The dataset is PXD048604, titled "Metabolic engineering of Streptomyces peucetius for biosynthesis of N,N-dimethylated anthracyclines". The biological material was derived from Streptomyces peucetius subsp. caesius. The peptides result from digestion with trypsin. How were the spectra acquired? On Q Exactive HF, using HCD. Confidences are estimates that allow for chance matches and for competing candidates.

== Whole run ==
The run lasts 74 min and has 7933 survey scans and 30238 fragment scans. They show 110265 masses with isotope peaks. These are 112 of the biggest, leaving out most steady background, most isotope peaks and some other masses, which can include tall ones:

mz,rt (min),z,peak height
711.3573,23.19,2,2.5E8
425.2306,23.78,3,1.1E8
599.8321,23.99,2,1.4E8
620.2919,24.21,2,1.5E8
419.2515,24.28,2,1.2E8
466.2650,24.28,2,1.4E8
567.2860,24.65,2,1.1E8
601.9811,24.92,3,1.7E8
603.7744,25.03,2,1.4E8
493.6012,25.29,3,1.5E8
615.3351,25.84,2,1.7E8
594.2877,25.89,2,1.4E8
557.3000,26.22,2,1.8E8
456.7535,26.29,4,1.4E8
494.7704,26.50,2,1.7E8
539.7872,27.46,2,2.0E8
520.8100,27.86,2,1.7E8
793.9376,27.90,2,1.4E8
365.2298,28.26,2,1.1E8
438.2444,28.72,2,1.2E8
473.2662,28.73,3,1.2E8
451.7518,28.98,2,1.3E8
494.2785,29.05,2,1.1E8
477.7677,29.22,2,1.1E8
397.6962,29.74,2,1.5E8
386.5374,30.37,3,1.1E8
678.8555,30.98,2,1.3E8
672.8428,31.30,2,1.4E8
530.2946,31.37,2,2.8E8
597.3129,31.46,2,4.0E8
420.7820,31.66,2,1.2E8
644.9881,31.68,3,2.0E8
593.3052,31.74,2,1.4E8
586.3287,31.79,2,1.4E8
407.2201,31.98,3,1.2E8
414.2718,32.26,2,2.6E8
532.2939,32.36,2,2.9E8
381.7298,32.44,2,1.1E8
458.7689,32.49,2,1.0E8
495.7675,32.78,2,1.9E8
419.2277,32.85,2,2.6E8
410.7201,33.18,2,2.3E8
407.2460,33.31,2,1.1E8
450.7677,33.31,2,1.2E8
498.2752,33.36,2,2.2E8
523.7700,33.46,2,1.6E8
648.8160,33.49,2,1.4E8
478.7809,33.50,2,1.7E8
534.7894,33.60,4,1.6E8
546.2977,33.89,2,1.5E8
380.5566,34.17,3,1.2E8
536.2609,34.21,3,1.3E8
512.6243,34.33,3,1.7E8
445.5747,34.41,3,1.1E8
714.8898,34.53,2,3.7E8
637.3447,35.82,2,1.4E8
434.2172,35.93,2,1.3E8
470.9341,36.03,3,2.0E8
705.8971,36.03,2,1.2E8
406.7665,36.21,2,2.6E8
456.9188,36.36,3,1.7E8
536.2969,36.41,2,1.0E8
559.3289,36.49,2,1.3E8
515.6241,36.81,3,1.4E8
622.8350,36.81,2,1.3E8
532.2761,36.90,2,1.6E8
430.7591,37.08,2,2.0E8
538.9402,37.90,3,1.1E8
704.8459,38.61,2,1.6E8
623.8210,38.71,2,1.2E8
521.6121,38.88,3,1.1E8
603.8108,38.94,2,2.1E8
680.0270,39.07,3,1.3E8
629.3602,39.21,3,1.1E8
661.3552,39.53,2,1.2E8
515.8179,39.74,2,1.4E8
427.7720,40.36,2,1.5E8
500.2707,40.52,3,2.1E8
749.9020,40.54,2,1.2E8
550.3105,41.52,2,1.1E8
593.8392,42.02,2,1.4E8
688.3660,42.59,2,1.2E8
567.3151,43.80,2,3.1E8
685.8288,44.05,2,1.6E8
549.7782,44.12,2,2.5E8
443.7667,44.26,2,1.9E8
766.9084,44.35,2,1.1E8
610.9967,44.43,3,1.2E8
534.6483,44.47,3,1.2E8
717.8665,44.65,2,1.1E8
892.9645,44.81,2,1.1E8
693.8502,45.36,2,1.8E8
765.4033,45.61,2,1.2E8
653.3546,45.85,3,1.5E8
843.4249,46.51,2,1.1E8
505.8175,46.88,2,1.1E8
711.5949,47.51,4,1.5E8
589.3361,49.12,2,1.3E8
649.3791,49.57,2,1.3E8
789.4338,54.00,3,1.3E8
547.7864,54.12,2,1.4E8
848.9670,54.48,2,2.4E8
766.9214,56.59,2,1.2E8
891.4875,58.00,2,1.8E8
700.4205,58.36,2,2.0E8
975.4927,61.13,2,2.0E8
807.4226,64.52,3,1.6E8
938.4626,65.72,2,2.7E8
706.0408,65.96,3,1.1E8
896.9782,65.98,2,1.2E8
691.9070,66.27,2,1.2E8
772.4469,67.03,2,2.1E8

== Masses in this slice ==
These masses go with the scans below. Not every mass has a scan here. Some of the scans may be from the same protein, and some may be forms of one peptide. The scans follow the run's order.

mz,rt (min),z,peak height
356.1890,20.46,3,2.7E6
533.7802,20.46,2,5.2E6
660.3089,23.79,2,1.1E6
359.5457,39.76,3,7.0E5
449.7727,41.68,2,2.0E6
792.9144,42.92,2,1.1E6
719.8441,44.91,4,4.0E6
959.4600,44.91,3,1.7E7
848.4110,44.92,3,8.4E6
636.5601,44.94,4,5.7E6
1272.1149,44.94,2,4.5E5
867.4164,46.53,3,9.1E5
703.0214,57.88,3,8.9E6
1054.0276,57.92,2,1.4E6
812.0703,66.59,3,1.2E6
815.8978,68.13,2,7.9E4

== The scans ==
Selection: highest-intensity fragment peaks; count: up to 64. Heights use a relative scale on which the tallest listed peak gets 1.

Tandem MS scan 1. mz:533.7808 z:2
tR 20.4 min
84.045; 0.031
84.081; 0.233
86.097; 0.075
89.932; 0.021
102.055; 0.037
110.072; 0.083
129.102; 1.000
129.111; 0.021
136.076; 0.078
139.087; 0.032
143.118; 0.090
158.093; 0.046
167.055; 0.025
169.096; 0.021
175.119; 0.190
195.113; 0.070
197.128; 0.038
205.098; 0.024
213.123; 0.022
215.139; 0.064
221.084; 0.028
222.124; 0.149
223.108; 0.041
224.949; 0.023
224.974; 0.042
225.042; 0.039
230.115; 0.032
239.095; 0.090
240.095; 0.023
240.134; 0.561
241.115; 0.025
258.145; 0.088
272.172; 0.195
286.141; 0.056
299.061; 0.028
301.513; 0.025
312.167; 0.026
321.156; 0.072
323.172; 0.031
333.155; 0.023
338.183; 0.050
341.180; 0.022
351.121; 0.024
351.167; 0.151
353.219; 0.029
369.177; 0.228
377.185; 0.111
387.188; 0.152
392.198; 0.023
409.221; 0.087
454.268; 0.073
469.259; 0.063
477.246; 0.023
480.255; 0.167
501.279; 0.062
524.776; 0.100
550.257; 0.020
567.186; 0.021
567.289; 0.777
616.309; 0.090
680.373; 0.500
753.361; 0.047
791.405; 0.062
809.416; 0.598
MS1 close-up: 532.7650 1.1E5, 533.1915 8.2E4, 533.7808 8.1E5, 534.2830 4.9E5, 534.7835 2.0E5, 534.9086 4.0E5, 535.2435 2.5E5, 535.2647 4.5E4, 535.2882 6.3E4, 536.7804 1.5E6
Leading candidate: EKEISAAYR [0.99]
Peaks accounted for:
  84.045 Imm-E-H2O
  84.081 Imm-K-NH3
  86.097 Imm-L/I
  102.055 a1
  136.076 Imm-Y
  158.093 y1-NH3
  175.119 y1
  230.115 internal SAA
  240.134 b2-H2O
  258.145 b2
  321.156 y2-NH3
  338.183 y2
  369.177 b3-H2O
  387.188 b3
  409.221 y3
  469.259 y8++
  480.255 y4
  524.776 p-H2O++
  550.257 y5-NH3
  567.289 y5
  680.373 y6
  791.405 y7-H2O
  809.416 y7

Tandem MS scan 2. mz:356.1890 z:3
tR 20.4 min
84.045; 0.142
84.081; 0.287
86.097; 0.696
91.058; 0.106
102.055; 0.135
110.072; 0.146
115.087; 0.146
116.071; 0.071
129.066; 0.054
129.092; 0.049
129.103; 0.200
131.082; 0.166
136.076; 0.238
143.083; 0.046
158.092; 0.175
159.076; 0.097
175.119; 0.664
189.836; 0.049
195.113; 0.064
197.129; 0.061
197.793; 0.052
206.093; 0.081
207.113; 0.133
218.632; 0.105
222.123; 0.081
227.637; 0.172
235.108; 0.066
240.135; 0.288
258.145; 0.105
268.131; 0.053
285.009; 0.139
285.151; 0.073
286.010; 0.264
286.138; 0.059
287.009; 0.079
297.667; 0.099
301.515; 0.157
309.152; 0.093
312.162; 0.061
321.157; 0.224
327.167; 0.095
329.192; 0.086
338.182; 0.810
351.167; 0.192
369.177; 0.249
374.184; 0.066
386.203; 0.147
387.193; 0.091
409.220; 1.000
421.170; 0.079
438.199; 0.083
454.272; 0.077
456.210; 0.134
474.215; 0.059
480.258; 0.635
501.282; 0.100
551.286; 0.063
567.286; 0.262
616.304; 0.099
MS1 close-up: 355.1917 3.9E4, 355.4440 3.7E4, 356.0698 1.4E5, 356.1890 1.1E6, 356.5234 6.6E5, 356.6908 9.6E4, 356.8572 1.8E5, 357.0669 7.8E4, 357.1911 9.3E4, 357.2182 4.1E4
Same neutral mass as scan 1, in a different charge state and at about the same time. Recurring here: that scan's b2, y1, y2, y3, y4 and y5.
Leading candidate: EKEISAAYR [0.99]
Peaks accounted for:
  84.045 Imm-E-H2O
  84.081 Imm-K-NH3
  86.097 Imm-L/I
  102.055 a1
  115.087 internal AA-CO
  131.082 internal SA-CO
  136.076 Imm-Y
  143.083 internal AA
  158.092 y1-NH3
  159.076 internal SA
  175.119 y1
  207.113 internal AY-CO
  235.108 internal AY
  240.135 b2-H2O
  258.145 b2
  285.151 b5-H2O++
  321.157 y2-NH3
  338.182 y2
  369.177 b3-H2O
  409.220 y3
  480.258 y4
  567.286 y5

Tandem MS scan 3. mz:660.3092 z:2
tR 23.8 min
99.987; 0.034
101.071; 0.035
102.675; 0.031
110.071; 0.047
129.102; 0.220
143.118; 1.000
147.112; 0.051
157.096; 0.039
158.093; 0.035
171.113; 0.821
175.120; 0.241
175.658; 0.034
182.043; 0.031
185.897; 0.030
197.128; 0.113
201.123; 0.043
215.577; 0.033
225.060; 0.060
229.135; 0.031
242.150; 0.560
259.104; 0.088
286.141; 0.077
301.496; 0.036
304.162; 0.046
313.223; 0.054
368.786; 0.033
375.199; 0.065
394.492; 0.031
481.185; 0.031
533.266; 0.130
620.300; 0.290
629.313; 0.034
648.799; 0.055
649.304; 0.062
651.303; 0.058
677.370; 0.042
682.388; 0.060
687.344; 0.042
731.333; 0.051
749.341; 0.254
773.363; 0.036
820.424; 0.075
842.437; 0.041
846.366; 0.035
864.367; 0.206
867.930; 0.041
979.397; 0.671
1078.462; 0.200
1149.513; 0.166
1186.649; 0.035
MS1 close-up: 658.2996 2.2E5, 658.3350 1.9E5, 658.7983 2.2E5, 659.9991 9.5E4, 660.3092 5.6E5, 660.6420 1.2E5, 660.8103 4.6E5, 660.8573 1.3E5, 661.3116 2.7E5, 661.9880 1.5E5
Leading candidate: GIAVDDESGTAER [0.99]
Peaks accounted for:
  143.118 a2
  158.093 y1-NH3
  171.113 b2
  175.120 y1
  242.150 b3
  286.141 internal AVD
  304.162 y2
  375.199 y3
  533.266 y5
  620.300 y6
  651.303 p-H2O++
  731.333 y7-H2O
  749.341 y7
  846.366 y8-H2O
  864.367 y8
  979.397 y9
  1078.462 y10
  1149.513 y11

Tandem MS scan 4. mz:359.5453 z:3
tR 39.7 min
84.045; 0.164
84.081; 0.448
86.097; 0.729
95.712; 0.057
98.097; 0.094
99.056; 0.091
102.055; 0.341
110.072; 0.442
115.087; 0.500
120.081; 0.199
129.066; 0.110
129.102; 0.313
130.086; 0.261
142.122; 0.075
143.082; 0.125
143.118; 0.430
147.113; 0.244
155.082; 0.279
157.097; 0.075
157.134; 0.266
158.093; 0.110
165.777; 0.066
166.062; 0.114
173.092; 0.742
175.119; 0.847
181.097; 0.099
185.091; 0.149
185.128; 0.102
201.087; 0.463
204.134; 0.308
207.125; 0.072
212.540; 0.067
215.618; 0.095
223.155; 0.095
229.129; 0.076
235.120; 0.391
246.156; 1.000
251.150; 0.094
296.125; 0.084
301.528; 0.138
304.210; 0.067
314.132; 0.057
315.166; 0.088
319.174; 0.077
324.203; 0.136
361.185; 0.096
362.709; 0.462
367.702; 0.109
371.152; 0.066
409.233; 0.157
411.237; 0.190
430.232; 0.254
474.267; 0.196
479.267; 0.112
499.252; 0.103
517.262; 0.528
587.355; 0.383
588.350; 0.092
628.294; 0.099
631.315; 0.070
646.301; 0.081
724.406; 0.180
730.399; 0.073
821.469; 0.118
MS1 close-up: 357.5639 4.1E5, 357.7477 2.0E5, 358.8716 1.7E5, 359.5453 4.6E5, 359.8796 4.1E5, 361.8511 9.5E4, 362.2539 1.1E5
Leading candidate: AALPHLLDAR [0.99]
Peaks accounted for:
  86.097 Imm-L/I
  110.072 Imm-H
  115.087 a2
  143.082 b2
  158.093 y1-NH3
  175.119 y1
  181.097 y3++
  229.129 y2-NH3
  246.156 y2
  361.185 y3
  362.709 y6++
  411.237 y7++
  474.267 y4
  587.355 y5
  724.406 y6
  821.469 y7

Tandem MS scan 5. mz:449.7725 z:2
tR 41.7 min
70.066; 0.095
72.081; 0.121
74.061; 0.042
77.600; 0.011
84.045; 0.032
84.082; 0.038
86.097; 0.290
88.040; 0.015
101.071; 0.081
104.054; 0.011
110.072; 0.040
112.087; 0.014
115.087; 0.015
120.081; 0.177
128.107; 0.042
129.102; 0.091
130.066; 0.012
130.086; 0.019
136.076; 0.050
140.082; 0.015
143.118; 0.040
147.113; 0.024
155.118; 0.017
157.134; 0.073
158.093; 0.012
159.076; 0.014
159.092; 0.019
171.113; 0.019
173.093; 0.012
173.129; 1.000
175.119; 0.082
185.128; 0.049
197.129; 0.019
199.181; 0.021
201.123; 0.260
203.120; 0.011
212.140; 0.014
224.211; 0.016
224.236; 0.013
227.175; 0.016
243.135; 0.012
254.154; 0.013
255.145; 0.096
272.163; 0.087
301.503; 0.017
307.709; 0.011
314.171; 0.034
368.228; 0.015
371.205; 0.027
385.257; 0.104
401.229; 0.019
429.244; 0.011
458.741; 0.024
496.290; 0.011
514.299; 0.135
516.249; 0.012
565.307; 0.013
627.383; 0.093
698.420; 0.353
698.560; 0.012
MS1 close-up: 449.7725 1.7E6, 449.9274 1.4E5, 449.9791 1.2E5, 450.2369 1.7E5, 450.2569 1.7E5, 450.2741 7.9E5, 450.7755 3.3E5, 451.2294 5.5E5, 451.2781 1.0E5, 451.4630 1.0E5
Leading candidate: TVALELPR [0.99]
Peaks accounted for:
  70.066 Imm-P
  72.081 Imm-V
  74.061 a1
  84.045 Imm-E-H2O
  86.097 Imm-L/I
  112.087 Imm-R-NH3
  143.118 internal VA-CO
  157.134 internal AL-CO
  158.093 y1-NH3
  171.113 internal VA
  173.129 a2
  175.119 y1
  185.128 internal AL
  201.123 b2
  243.135 internal LE
  255.145 y2-NH3
  272.163 b3
  314.171 internal ALE
  368.228 y3-NH3
  385.257 y3
  496.290 y4-H2O
  514.299 y4
  698.420 y6

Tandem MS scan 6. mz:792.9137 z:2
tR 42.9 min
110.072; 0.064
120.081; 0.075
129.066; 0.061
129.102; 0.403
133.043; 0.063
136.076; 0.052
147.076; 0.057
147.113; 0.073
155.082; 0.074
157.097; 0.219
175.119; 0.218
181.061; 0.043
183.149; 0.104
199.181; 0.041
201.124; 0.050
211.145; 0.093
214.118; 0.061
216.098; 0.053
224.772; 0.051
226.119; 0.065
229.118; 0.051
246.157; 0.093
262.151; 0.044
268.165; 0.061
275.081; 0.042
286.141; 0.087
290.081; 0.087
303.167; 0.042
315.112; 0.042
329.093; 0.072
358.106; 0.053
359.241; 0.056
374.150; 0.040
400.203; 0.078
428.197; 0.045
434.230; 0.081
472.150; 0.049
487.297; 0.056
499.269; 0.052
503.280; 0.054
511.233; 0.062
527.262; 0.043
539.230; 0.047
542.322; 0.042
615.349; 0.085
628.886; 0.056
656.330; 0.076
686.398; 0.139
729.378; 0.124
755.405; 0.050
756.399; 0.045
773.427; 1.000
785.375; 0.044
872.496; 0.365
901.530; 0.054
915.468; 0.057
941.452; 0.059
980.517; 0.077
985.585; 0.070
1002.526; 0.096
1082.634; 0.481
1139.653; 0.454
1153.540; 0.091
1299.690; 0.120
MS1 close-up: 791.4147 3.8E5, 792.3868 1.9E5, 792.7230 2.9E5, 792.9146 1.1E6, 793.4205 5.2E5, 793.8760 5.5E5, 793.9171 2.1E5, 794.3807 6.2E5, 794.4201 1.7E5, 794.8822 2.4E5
Leading candidate: GVEC[+57.0215]GPLVSAQQLAR [0.99]
Peaks accounted for:
  129.102 a2
  133.043 Imm-C(cam)
  155.082 internal GP
  157.097 b2
  175.119 y1
  183.149 internal PL-CO
  201.124 internal VE-CO
  211.145 internal PL
  229.118 internal VE
  246.157 y2
  268.165 internal GPL
  286.141 b3
  290.081 internal EC[+57.0215]
  315.112 internal C[+57.0215]GP
  359.241 y3
  428.197 internal C[+57.0215]GPL
  487.297 y4
  686.398 y6
  756.399 y7-NH3
  773.427 y7
  872.496 y8
  985.585 y9
  1082.634 y10
  1139.653 y11
  1299.690 y12

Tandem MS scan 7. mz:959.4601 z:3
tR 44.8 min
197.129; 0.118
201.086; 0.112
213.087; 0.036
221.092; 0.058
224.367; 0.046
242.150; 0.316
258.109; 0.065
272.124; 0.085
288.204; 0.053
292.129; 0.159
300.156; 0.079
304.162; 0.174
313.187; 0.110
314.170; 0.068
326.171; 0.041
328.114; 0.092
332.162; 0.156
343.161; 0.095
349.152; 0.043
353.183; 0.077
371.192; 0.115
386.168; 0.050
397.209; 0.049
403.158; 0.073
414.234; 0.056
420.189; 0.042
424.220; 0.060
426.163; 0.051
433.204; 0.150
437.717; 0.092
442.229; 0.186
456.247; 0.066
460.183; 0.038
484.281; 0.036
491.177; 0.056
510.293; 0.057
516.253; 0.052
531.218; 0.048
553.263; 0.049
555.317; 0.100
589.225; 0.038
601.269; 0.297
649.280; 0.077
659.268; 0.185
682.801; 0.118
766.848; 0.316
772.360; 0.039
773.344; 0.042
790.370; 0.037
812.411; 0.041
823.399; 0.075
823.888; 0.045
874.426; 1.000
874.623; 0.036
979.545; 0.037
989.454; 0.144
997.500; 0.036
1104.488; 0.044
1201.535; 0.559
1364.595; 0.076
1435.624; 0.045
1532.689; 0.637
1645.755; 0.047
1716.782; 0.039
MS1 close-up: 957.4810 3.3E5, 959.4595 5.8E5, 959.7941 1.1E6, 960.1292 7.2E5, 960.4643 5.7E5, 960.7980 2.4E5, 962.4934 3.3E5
Leading candidate: AAVAELQEQGYALPAYPDDPKTDEER [0.99]
Peaks accounted for:
  201.086 internal AE
  213.087 internal PD
  221.092 internal GY
  242.150 b3
  258.109 internal QE
  292.129 internal GYA
  300.156 internal VAE
  304.162 y2
  313.187 b4
  314.170 internal AEL
  328.114 internal PDD
  332.162 internal PAY
  349.152 internal QGY
  353.183 internal ELQ-H2O
  371.192 internal ELQ
  386.168 internal QEQ
  414.234 a5
  420.189 internal QGYA
  424.220 b5-H2O
  433.204 y3
  437.717 y7++
  442.229 b5
  491.177 internal YPDD
  553.263 internal PDDPK
  555.317 b6
  601.269 y10++
  649.280 y5
  659.268 internal PAYPDD
  682.801 y11++
  766.848 y13++
  812.411 b8
  823.399 y14++
  874.426 y7
  989.454 y8
  997.500 b10
  1104.488 y9
  1201.535 y10
  1364.595 y11
  1435.624 y12
  1532.689 y13
  1645.755 y14

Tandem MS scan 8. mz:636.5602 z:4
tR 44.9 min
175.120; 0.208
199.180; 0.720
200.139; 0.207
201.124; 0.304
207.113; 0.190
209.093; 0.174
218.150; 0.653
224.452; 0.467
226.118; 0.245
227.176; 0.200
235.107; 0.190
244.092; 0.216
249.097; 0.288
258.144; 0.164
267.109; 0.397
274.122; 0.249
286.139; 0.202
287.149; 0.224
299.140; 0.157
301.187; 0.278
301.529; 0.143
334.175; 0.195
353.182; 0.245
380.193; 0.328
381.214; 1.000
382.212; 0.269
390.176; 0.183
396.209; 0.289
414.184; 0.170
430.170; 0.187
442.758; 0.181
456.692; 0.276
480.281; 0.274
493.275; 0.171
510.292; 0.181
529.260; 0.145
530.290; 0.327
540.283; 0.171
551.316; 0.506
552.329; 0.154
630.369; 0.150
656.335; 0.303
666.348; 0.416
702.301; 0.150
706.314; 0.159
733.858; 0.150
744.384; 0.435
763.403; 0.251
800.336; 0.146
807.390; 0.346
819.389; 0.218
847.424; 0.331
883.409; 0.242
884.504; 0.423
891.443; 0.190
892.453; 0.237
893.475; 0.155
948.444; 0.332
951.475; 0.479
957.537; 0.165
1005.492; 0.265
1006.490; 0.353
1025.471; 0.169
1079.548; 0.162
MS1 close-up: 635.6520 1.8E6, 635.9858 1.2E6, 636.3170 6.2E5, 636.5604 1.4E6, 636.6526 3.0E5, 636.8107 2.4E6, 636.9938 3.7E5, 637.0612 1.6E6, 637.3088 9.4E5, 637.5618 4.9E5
Leading candidate: LLEHYYEEC[+57.0215]LNKGDLDAVYAK [0.99]
Peaks accounted for:
  199.180 a2
  200.139 y2-H2O
  201.124 y2-NH3
  218.150 y2
  227.176 b2
  286.139 internal GDL
  334.175 internal AVY
  380.193 internal LEH
  381.214 y3
  430.170 internal EHY
  480.281 y4
  493.275 b4
  540.283 y10++
  551.316 y5
  656.335 b5
  666.348 y6
  733.858 y13++
  819.389 b6
  948.444 b7
  951.475 y9
Another precursor seems to contribute: SLEENQVVNFDVTQGPK/3 at m/z 635.32, with y3 301.187, y5 530.290, y7 744.384, y9 1005.492

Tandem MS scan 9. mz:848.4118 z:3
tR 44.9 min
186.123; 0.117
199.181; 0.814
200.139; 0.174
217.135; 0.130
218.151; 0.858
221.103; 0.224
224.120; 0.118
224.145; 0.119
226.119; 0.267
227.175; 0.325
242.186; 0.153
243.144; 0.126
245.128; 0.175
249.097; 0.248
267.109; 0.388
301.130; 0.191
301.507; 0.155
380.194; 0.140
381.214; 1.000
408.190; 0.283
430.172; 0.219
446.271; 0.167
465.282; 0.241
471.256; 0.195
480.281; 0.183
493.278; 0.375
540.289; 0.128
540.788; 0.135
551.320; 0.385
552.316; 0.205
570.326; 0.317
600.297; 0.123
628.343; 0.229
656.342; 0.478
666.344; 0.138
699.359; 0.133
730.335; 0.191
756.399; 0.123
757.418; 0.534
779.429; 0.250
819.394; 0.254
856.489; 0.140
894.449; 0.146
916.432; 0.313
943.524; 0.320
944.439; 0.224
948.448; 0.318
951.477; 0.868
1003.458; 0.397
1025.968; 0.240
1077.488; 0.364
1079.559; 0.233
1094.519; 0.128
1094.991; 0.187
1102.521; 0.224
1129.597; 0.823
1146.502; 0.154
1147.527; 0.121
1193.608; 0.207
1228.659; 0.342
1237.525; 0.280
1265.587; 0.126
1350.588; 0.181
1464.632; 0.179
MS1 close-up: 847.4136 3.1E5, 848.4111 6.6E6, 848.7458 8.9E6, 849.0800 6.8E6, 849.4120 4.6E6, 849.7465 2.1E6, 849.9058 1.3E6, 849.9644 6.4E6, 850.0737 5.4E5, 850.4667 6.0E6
The same neutral mass as scan 8, in a different charge state and at about the same time. The peaks in common include that scan's b7, y2, y3, y4, y5, y6, y9 and y10++.
Leading candidate: LLEHYYEEC[+57.0215]LNKGDLDAVYAK [0.99]
Peaks accounted for:
  186.123 internal KG
  199.181 a2
  200.139 y2-H2O
  218.151 y2
  227.175 b2
  243.144 internal NK
  249.097 internal EH-H2O
  267.109 internal EH
  301.130 internal HY
  380.194 internal LEH
  381.214 y3
  430.172 internal EHY
  465.282 a4
  480.281 y4
  493.278 b4
  540.289 y10++
  540.788 y10++ M+1
  551.320 y5
  628.343 a5
  656.342 b5
  666.344 y6
  779.429 y7
  819.394 b6
  894.449 y8
  944.439 y16++
  948.448 b7
  951.477 y9
  1025.968 y17++
  1077.488 b8
  1079.559 y10
  1094.519 y18++
  1193.608 y11
  1237.525 b9
  1350.588 b10
  1464.632 b11

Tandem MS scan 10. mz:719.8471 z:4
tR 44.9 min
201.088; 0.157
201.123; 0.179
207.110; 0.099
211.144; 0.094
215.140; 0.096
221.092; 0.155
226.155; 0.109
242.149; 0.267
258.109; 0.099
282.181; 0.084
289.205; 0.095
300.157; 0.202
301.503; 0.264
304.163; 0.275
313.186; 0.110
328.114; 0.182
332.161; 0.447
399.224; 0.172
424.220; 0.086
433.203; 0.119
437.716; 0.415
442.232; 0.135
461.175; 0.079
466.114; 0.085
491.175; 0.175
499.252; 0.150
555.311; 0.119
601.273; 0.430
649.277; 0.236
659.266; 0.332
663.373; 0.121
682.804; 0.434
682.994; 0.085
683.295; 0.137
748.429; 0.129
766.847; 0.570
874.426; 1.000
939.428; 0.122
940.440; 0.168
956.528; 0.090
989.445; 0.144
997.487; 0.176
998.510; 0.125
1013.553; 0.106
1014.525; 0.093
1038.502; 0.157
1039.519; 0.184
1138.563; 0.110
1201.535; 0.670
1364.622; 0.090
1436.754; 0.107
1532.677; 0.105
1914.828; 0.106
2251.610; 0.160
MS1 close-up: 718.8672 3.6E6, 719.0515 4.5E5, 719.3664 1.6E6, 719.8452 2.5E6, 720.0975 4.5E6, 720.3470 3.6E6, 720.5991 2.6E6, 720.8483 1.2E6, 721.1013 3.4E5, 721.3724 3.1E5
The same neutral mass as scan 7, in a different charge state and at about the same time. Shared peaks include that scan's y7++, y8, y10, y10++, y11, y11++, y13 and y13++.
Leading candidate: AAVAELQEQGYALPAYPDDPKTDEER [0.99]
Peaks accounted for:
  201.088 internal AE
  211.144 internal LP
  221.092 internal GY
  226.155 internal PK
  242.149 b3
  258.109 internal QE
  282.181 internal ALP
  300.157 internal VAE
  304.163 y2
  313.186 b4
  328.114 internal PDD
  332.161 internal PAY
  424.220 b5-H2O
  433.203 y3
  437.716 y7++
  442.232 b5
  491.175 internal YPDD
  499.252 internal LQEQ
  555.311 b6
  601.273 y10++
  649.277 y5
  659.266 internal PAYPDD
  682.804 y11++
  766.847 y13++
  874.426 y7
  940.440 y16++
  989.445 y8
  997.487 b10
  1201.535 y10
  1364.622 y11
  1532.677 y13

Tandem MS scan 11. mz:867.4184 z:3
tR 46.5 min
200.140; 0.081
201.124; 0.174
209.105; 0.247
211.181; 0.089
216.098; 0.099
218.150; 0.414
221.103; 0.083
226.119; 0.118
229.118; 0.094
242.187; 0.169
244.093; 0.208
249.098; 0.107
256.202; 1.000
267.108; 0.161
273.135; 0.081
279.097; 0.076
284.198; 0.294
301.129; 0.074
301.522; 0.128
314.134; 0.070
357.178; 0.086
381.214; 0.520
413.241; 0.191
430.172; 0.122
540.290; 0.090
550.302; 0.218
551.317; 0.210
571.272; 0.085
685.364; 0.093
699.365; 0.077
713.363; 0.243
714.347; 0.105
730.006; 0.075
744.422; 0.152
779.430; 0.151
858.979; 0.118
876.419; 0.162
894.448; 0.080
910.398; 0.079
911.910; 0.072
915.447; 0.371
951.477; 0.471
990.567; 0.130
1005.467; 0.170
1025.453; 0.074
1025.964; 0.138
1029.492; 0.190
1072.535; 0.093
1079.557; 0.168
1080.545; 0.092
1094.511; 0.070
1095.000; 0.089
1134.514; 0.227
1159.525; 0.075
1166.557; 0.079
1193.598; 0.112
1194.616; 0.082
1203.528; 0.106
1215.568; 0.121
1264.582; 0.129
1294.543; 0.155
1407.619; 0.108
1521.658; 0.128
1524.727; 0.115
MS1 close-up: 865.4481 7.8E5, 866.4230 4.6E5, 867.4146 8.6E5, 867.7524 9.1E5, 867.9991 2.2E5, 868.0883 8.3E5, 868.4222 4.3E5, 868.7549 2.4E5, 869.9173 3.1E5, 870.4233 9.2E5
Against scan 9, the neutral mass is about 57.02 Da heavier. Shared peaks include that scan's y7, y8, y9, y10, y10++, y11, y17++ and y18++. Moved by the same mass: scan 9's b2 to 284.198, b4 to 550.302, b5 to 713.363, b6 to 876.419, b7 to 1005.467.
Leading candidate: [+57.0215]-LLEHYYEEC[+57.0215]LNKGDLDAVYAK [0.85] or none of these [0.15]
Peaks accounted for:
  200.140 y2-H2O
  201.124 y2-NH3
  218.150 y2
  229.118 internal DL
  249.098 internal EH-H2O
  256.202 a2
  267.108 internal EH
  273.135 internal HY-CO
  284.198 b2
  301.129 internal HY
  357.178 b5++
  381.214 y3
  413.241 b3
  430.172 internal EHY
  540.290 y10++
  550.302 b4
  551.317 y5
  685.364 a5
  713.363 b5
  730.006 y18+++
  779.430 y7
  876.419 b6
  894.448 y8
  951.477 y9
  1005.467 b7
  1025.453 b16++
  1025.964 y17++
  1079.557 y10
  1094.511 y18++
  1134.514 b8
  1193.598 y11
  1215.568 y20++
  1294.543 b9
  1407.619 b10
  1521.658 b11

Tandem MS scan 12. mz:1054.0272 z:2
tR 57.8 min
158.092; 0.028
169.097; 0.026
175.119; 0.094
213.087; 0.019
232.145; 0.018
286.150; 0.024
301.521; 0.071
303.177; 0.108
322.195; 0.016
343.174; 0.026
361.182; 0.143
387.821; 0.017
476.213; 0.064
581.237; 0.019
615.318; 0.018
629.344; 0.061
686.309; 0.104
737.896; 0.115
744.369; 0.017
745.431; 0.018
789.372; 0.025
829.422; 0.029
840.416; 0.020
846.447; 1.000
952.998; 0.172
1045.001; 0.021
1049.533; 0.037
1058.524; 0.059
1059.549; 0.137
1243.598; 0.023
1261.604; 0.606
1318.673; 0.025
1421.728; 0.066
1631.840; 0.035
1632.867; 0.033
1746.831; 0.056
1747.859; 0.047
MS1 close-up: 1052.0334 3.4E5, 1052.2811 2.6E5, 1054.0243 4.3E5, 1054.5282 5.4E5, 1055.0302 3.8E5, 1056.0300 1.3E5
Leading candidate: SDLTTDRFLPDPFVAEAGR [0.90]
Peaks accounted for:
  158.092 y1-NH3
  175.119 y1
  213.087 internal PD
  286.150 y3-NH3
  303.177 y3
  737.896 y13++
  744.369 b13-H2O++
  789.372 b7
  829.422 y8-NH3
  846.447 y8
  952.998 y17++
  1049.533 b9
  1058.524 y10
  1243.598 b11-H2O
  1261.604 b11
  1318.673 y12

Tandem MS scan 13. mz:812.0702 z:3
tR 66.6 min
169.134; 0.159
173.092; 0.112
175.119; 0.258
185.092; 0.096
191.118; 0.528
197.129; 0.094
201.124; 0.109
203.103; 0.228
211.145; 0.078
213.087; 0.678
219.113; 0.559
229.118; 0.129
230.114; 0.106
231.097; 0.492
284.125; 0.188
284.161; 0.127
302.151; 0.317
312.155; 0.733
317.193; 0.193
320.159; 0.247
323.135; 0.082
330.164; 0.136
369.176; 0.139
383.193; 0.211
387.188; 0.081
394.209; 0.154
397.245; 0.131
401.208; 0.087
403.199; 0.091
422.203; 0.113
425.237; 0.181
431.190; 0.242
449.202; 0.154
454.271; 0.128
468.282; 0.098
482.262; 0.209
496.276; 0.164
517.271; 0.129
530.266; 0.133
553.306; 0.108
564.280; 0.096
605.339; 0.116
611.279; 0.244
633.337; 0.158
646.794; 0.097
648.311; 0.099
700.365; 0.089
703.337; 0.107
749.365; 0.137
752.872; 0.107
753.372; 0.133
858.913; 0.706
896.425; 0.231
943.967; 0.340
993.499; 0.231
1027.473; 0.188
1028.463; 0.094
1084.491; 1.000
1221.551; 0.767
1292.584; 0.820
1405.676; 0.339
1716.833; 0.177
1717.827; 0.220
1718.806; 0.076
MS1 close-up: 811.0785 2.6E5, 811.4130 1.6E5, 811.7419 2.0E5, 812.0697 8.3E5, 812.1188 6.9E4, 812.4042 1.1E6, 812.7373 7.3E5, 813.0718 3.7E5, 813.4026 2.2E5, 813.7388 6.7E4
Leading candidate: FATEVGLPDVIAHGMFTMAEAAR [0.99]
Peaks accounted for:
  173.092 internal AT
  175.119 y1
  185.092 internal PD-CO
  191.118 a2
  201.124 internal EV-CO
  203.103 internal TE-CO
  211.145 internal LP
  213.087 internal PD
  219.113 b2
  229.118 internal EV
  231.097 internal TE
  302.151 b3-H2O
  312.155 internal PDV
  317.193 y3
  320.159 b3
  330.164 internal TEV
  383.193 internal GLPD
  387.188 internal TEVG
  425.237 internal LPDV
  431.190 b4-H2O
  449.202 b4
  496.276 internal PDVIA
  517.271 y5
  530.266 b5-H2O
  611.279 y11++
  633.337 internal PDVIAH
  646.794 y12++
  648.311 y6
  700.365 b7-H2O
  703.337 y13++
  749.365 y7
  752.872 y14++
  753.372 y14++ M+1
  858.913 y16++
  896.425 y8
  943.967 y18++
  993.499 y19++
  1027.473 y9
  1084.491 y10
  1221.551 y11
  1292.584 y12
  1405.676 y13
  1716.833 y16
  1717.827 y16 M+1

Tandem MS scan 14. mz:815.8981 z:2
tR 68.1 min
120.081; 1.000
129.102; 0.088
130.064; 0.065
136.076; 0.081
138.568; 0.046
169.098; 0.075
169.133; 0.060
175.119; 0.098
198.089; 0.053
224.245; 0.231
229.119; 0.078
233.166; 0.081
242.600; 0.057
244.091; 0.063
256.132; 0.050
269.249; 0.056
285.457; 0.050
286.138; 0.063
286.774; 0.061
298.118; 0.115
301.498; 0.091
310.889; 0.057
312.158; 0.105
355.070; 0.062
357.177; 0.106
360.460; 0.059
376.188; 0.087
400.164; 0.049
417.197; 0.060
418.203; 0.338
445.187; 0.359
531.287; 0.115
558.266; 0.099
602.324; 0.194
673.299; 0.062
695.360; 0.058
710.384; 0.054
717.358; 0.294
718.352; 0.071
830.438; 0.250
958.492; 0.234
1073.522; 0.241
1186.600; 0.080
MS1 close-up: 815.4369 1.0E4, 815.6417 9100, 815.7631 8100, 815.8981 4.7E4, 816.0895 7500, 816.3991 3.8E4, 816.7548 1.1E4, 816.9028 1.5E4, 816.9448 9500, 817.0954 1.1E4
Leading candidate: [-17.0265]-QWFLDQLDALRDGA [0.99]
Peaks accounted for:
  120.081 Imm-F
  229.119 internal LD
  244.091 y3-H2O
  298.118 b2
  357.177 internal LDQ
  376.188 internal FLD
  417.197 a3
  418.203 y4
  445.187 b3
  531.287 y5
  558.266 b4
  602.324 y6
  673.299 b5
  717.358 y7
  830.438 y8
  958.492 y9
  1073.522 y10
  1186.600 y11

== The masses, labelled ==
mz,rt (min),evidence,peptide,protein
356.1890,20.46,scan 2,EKEISAAYR,-
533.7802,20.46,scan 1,EKEISAAYR,-
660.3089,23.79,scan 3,GIAVDDESGTAER,-
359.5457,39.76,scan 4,AALPHLLDAR,-
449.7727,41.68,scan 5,TVALELPR,-
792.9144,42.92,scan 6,GVEC[+57.0215]GPLVSAQQLAR,-
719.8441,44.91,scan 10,AAVAELQEQGYALPAYPDDPKTDEER,-
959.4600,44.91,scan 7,AAVAELQEQGYALPAYPDDPKTDEER,-
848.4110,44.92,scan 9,LLEHYYEEC[+57.0215]LNKGDLDAVYAK,-
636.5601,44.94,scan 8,LLEHYYEEC[+57.0215]LNKGDLDAVYAK,-
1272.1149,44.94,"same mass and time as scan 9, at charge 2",LLEHYYEEC[+57.0215]LNKGDLDAVYAK,-
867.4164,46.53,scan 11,[+57.0215]-LLEHYYEEC[+57.0215]LNKGDLDAVYAK,-
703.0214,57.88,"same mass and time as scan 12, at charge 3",SDLTTDRFLPDPFVAEAGR,-
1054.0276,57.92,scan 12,SDLTTDRFLPDPFVAEAGR,-
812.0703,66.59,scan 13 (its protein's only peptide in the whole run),FATEVGLPDVIAHGMFTMAEAAR,MaoC family dehydratase (A0ABY6I9X3) (rests on one peptide)
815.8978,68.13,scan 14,[-17.0265]-QWFLDQLDALRDGA,-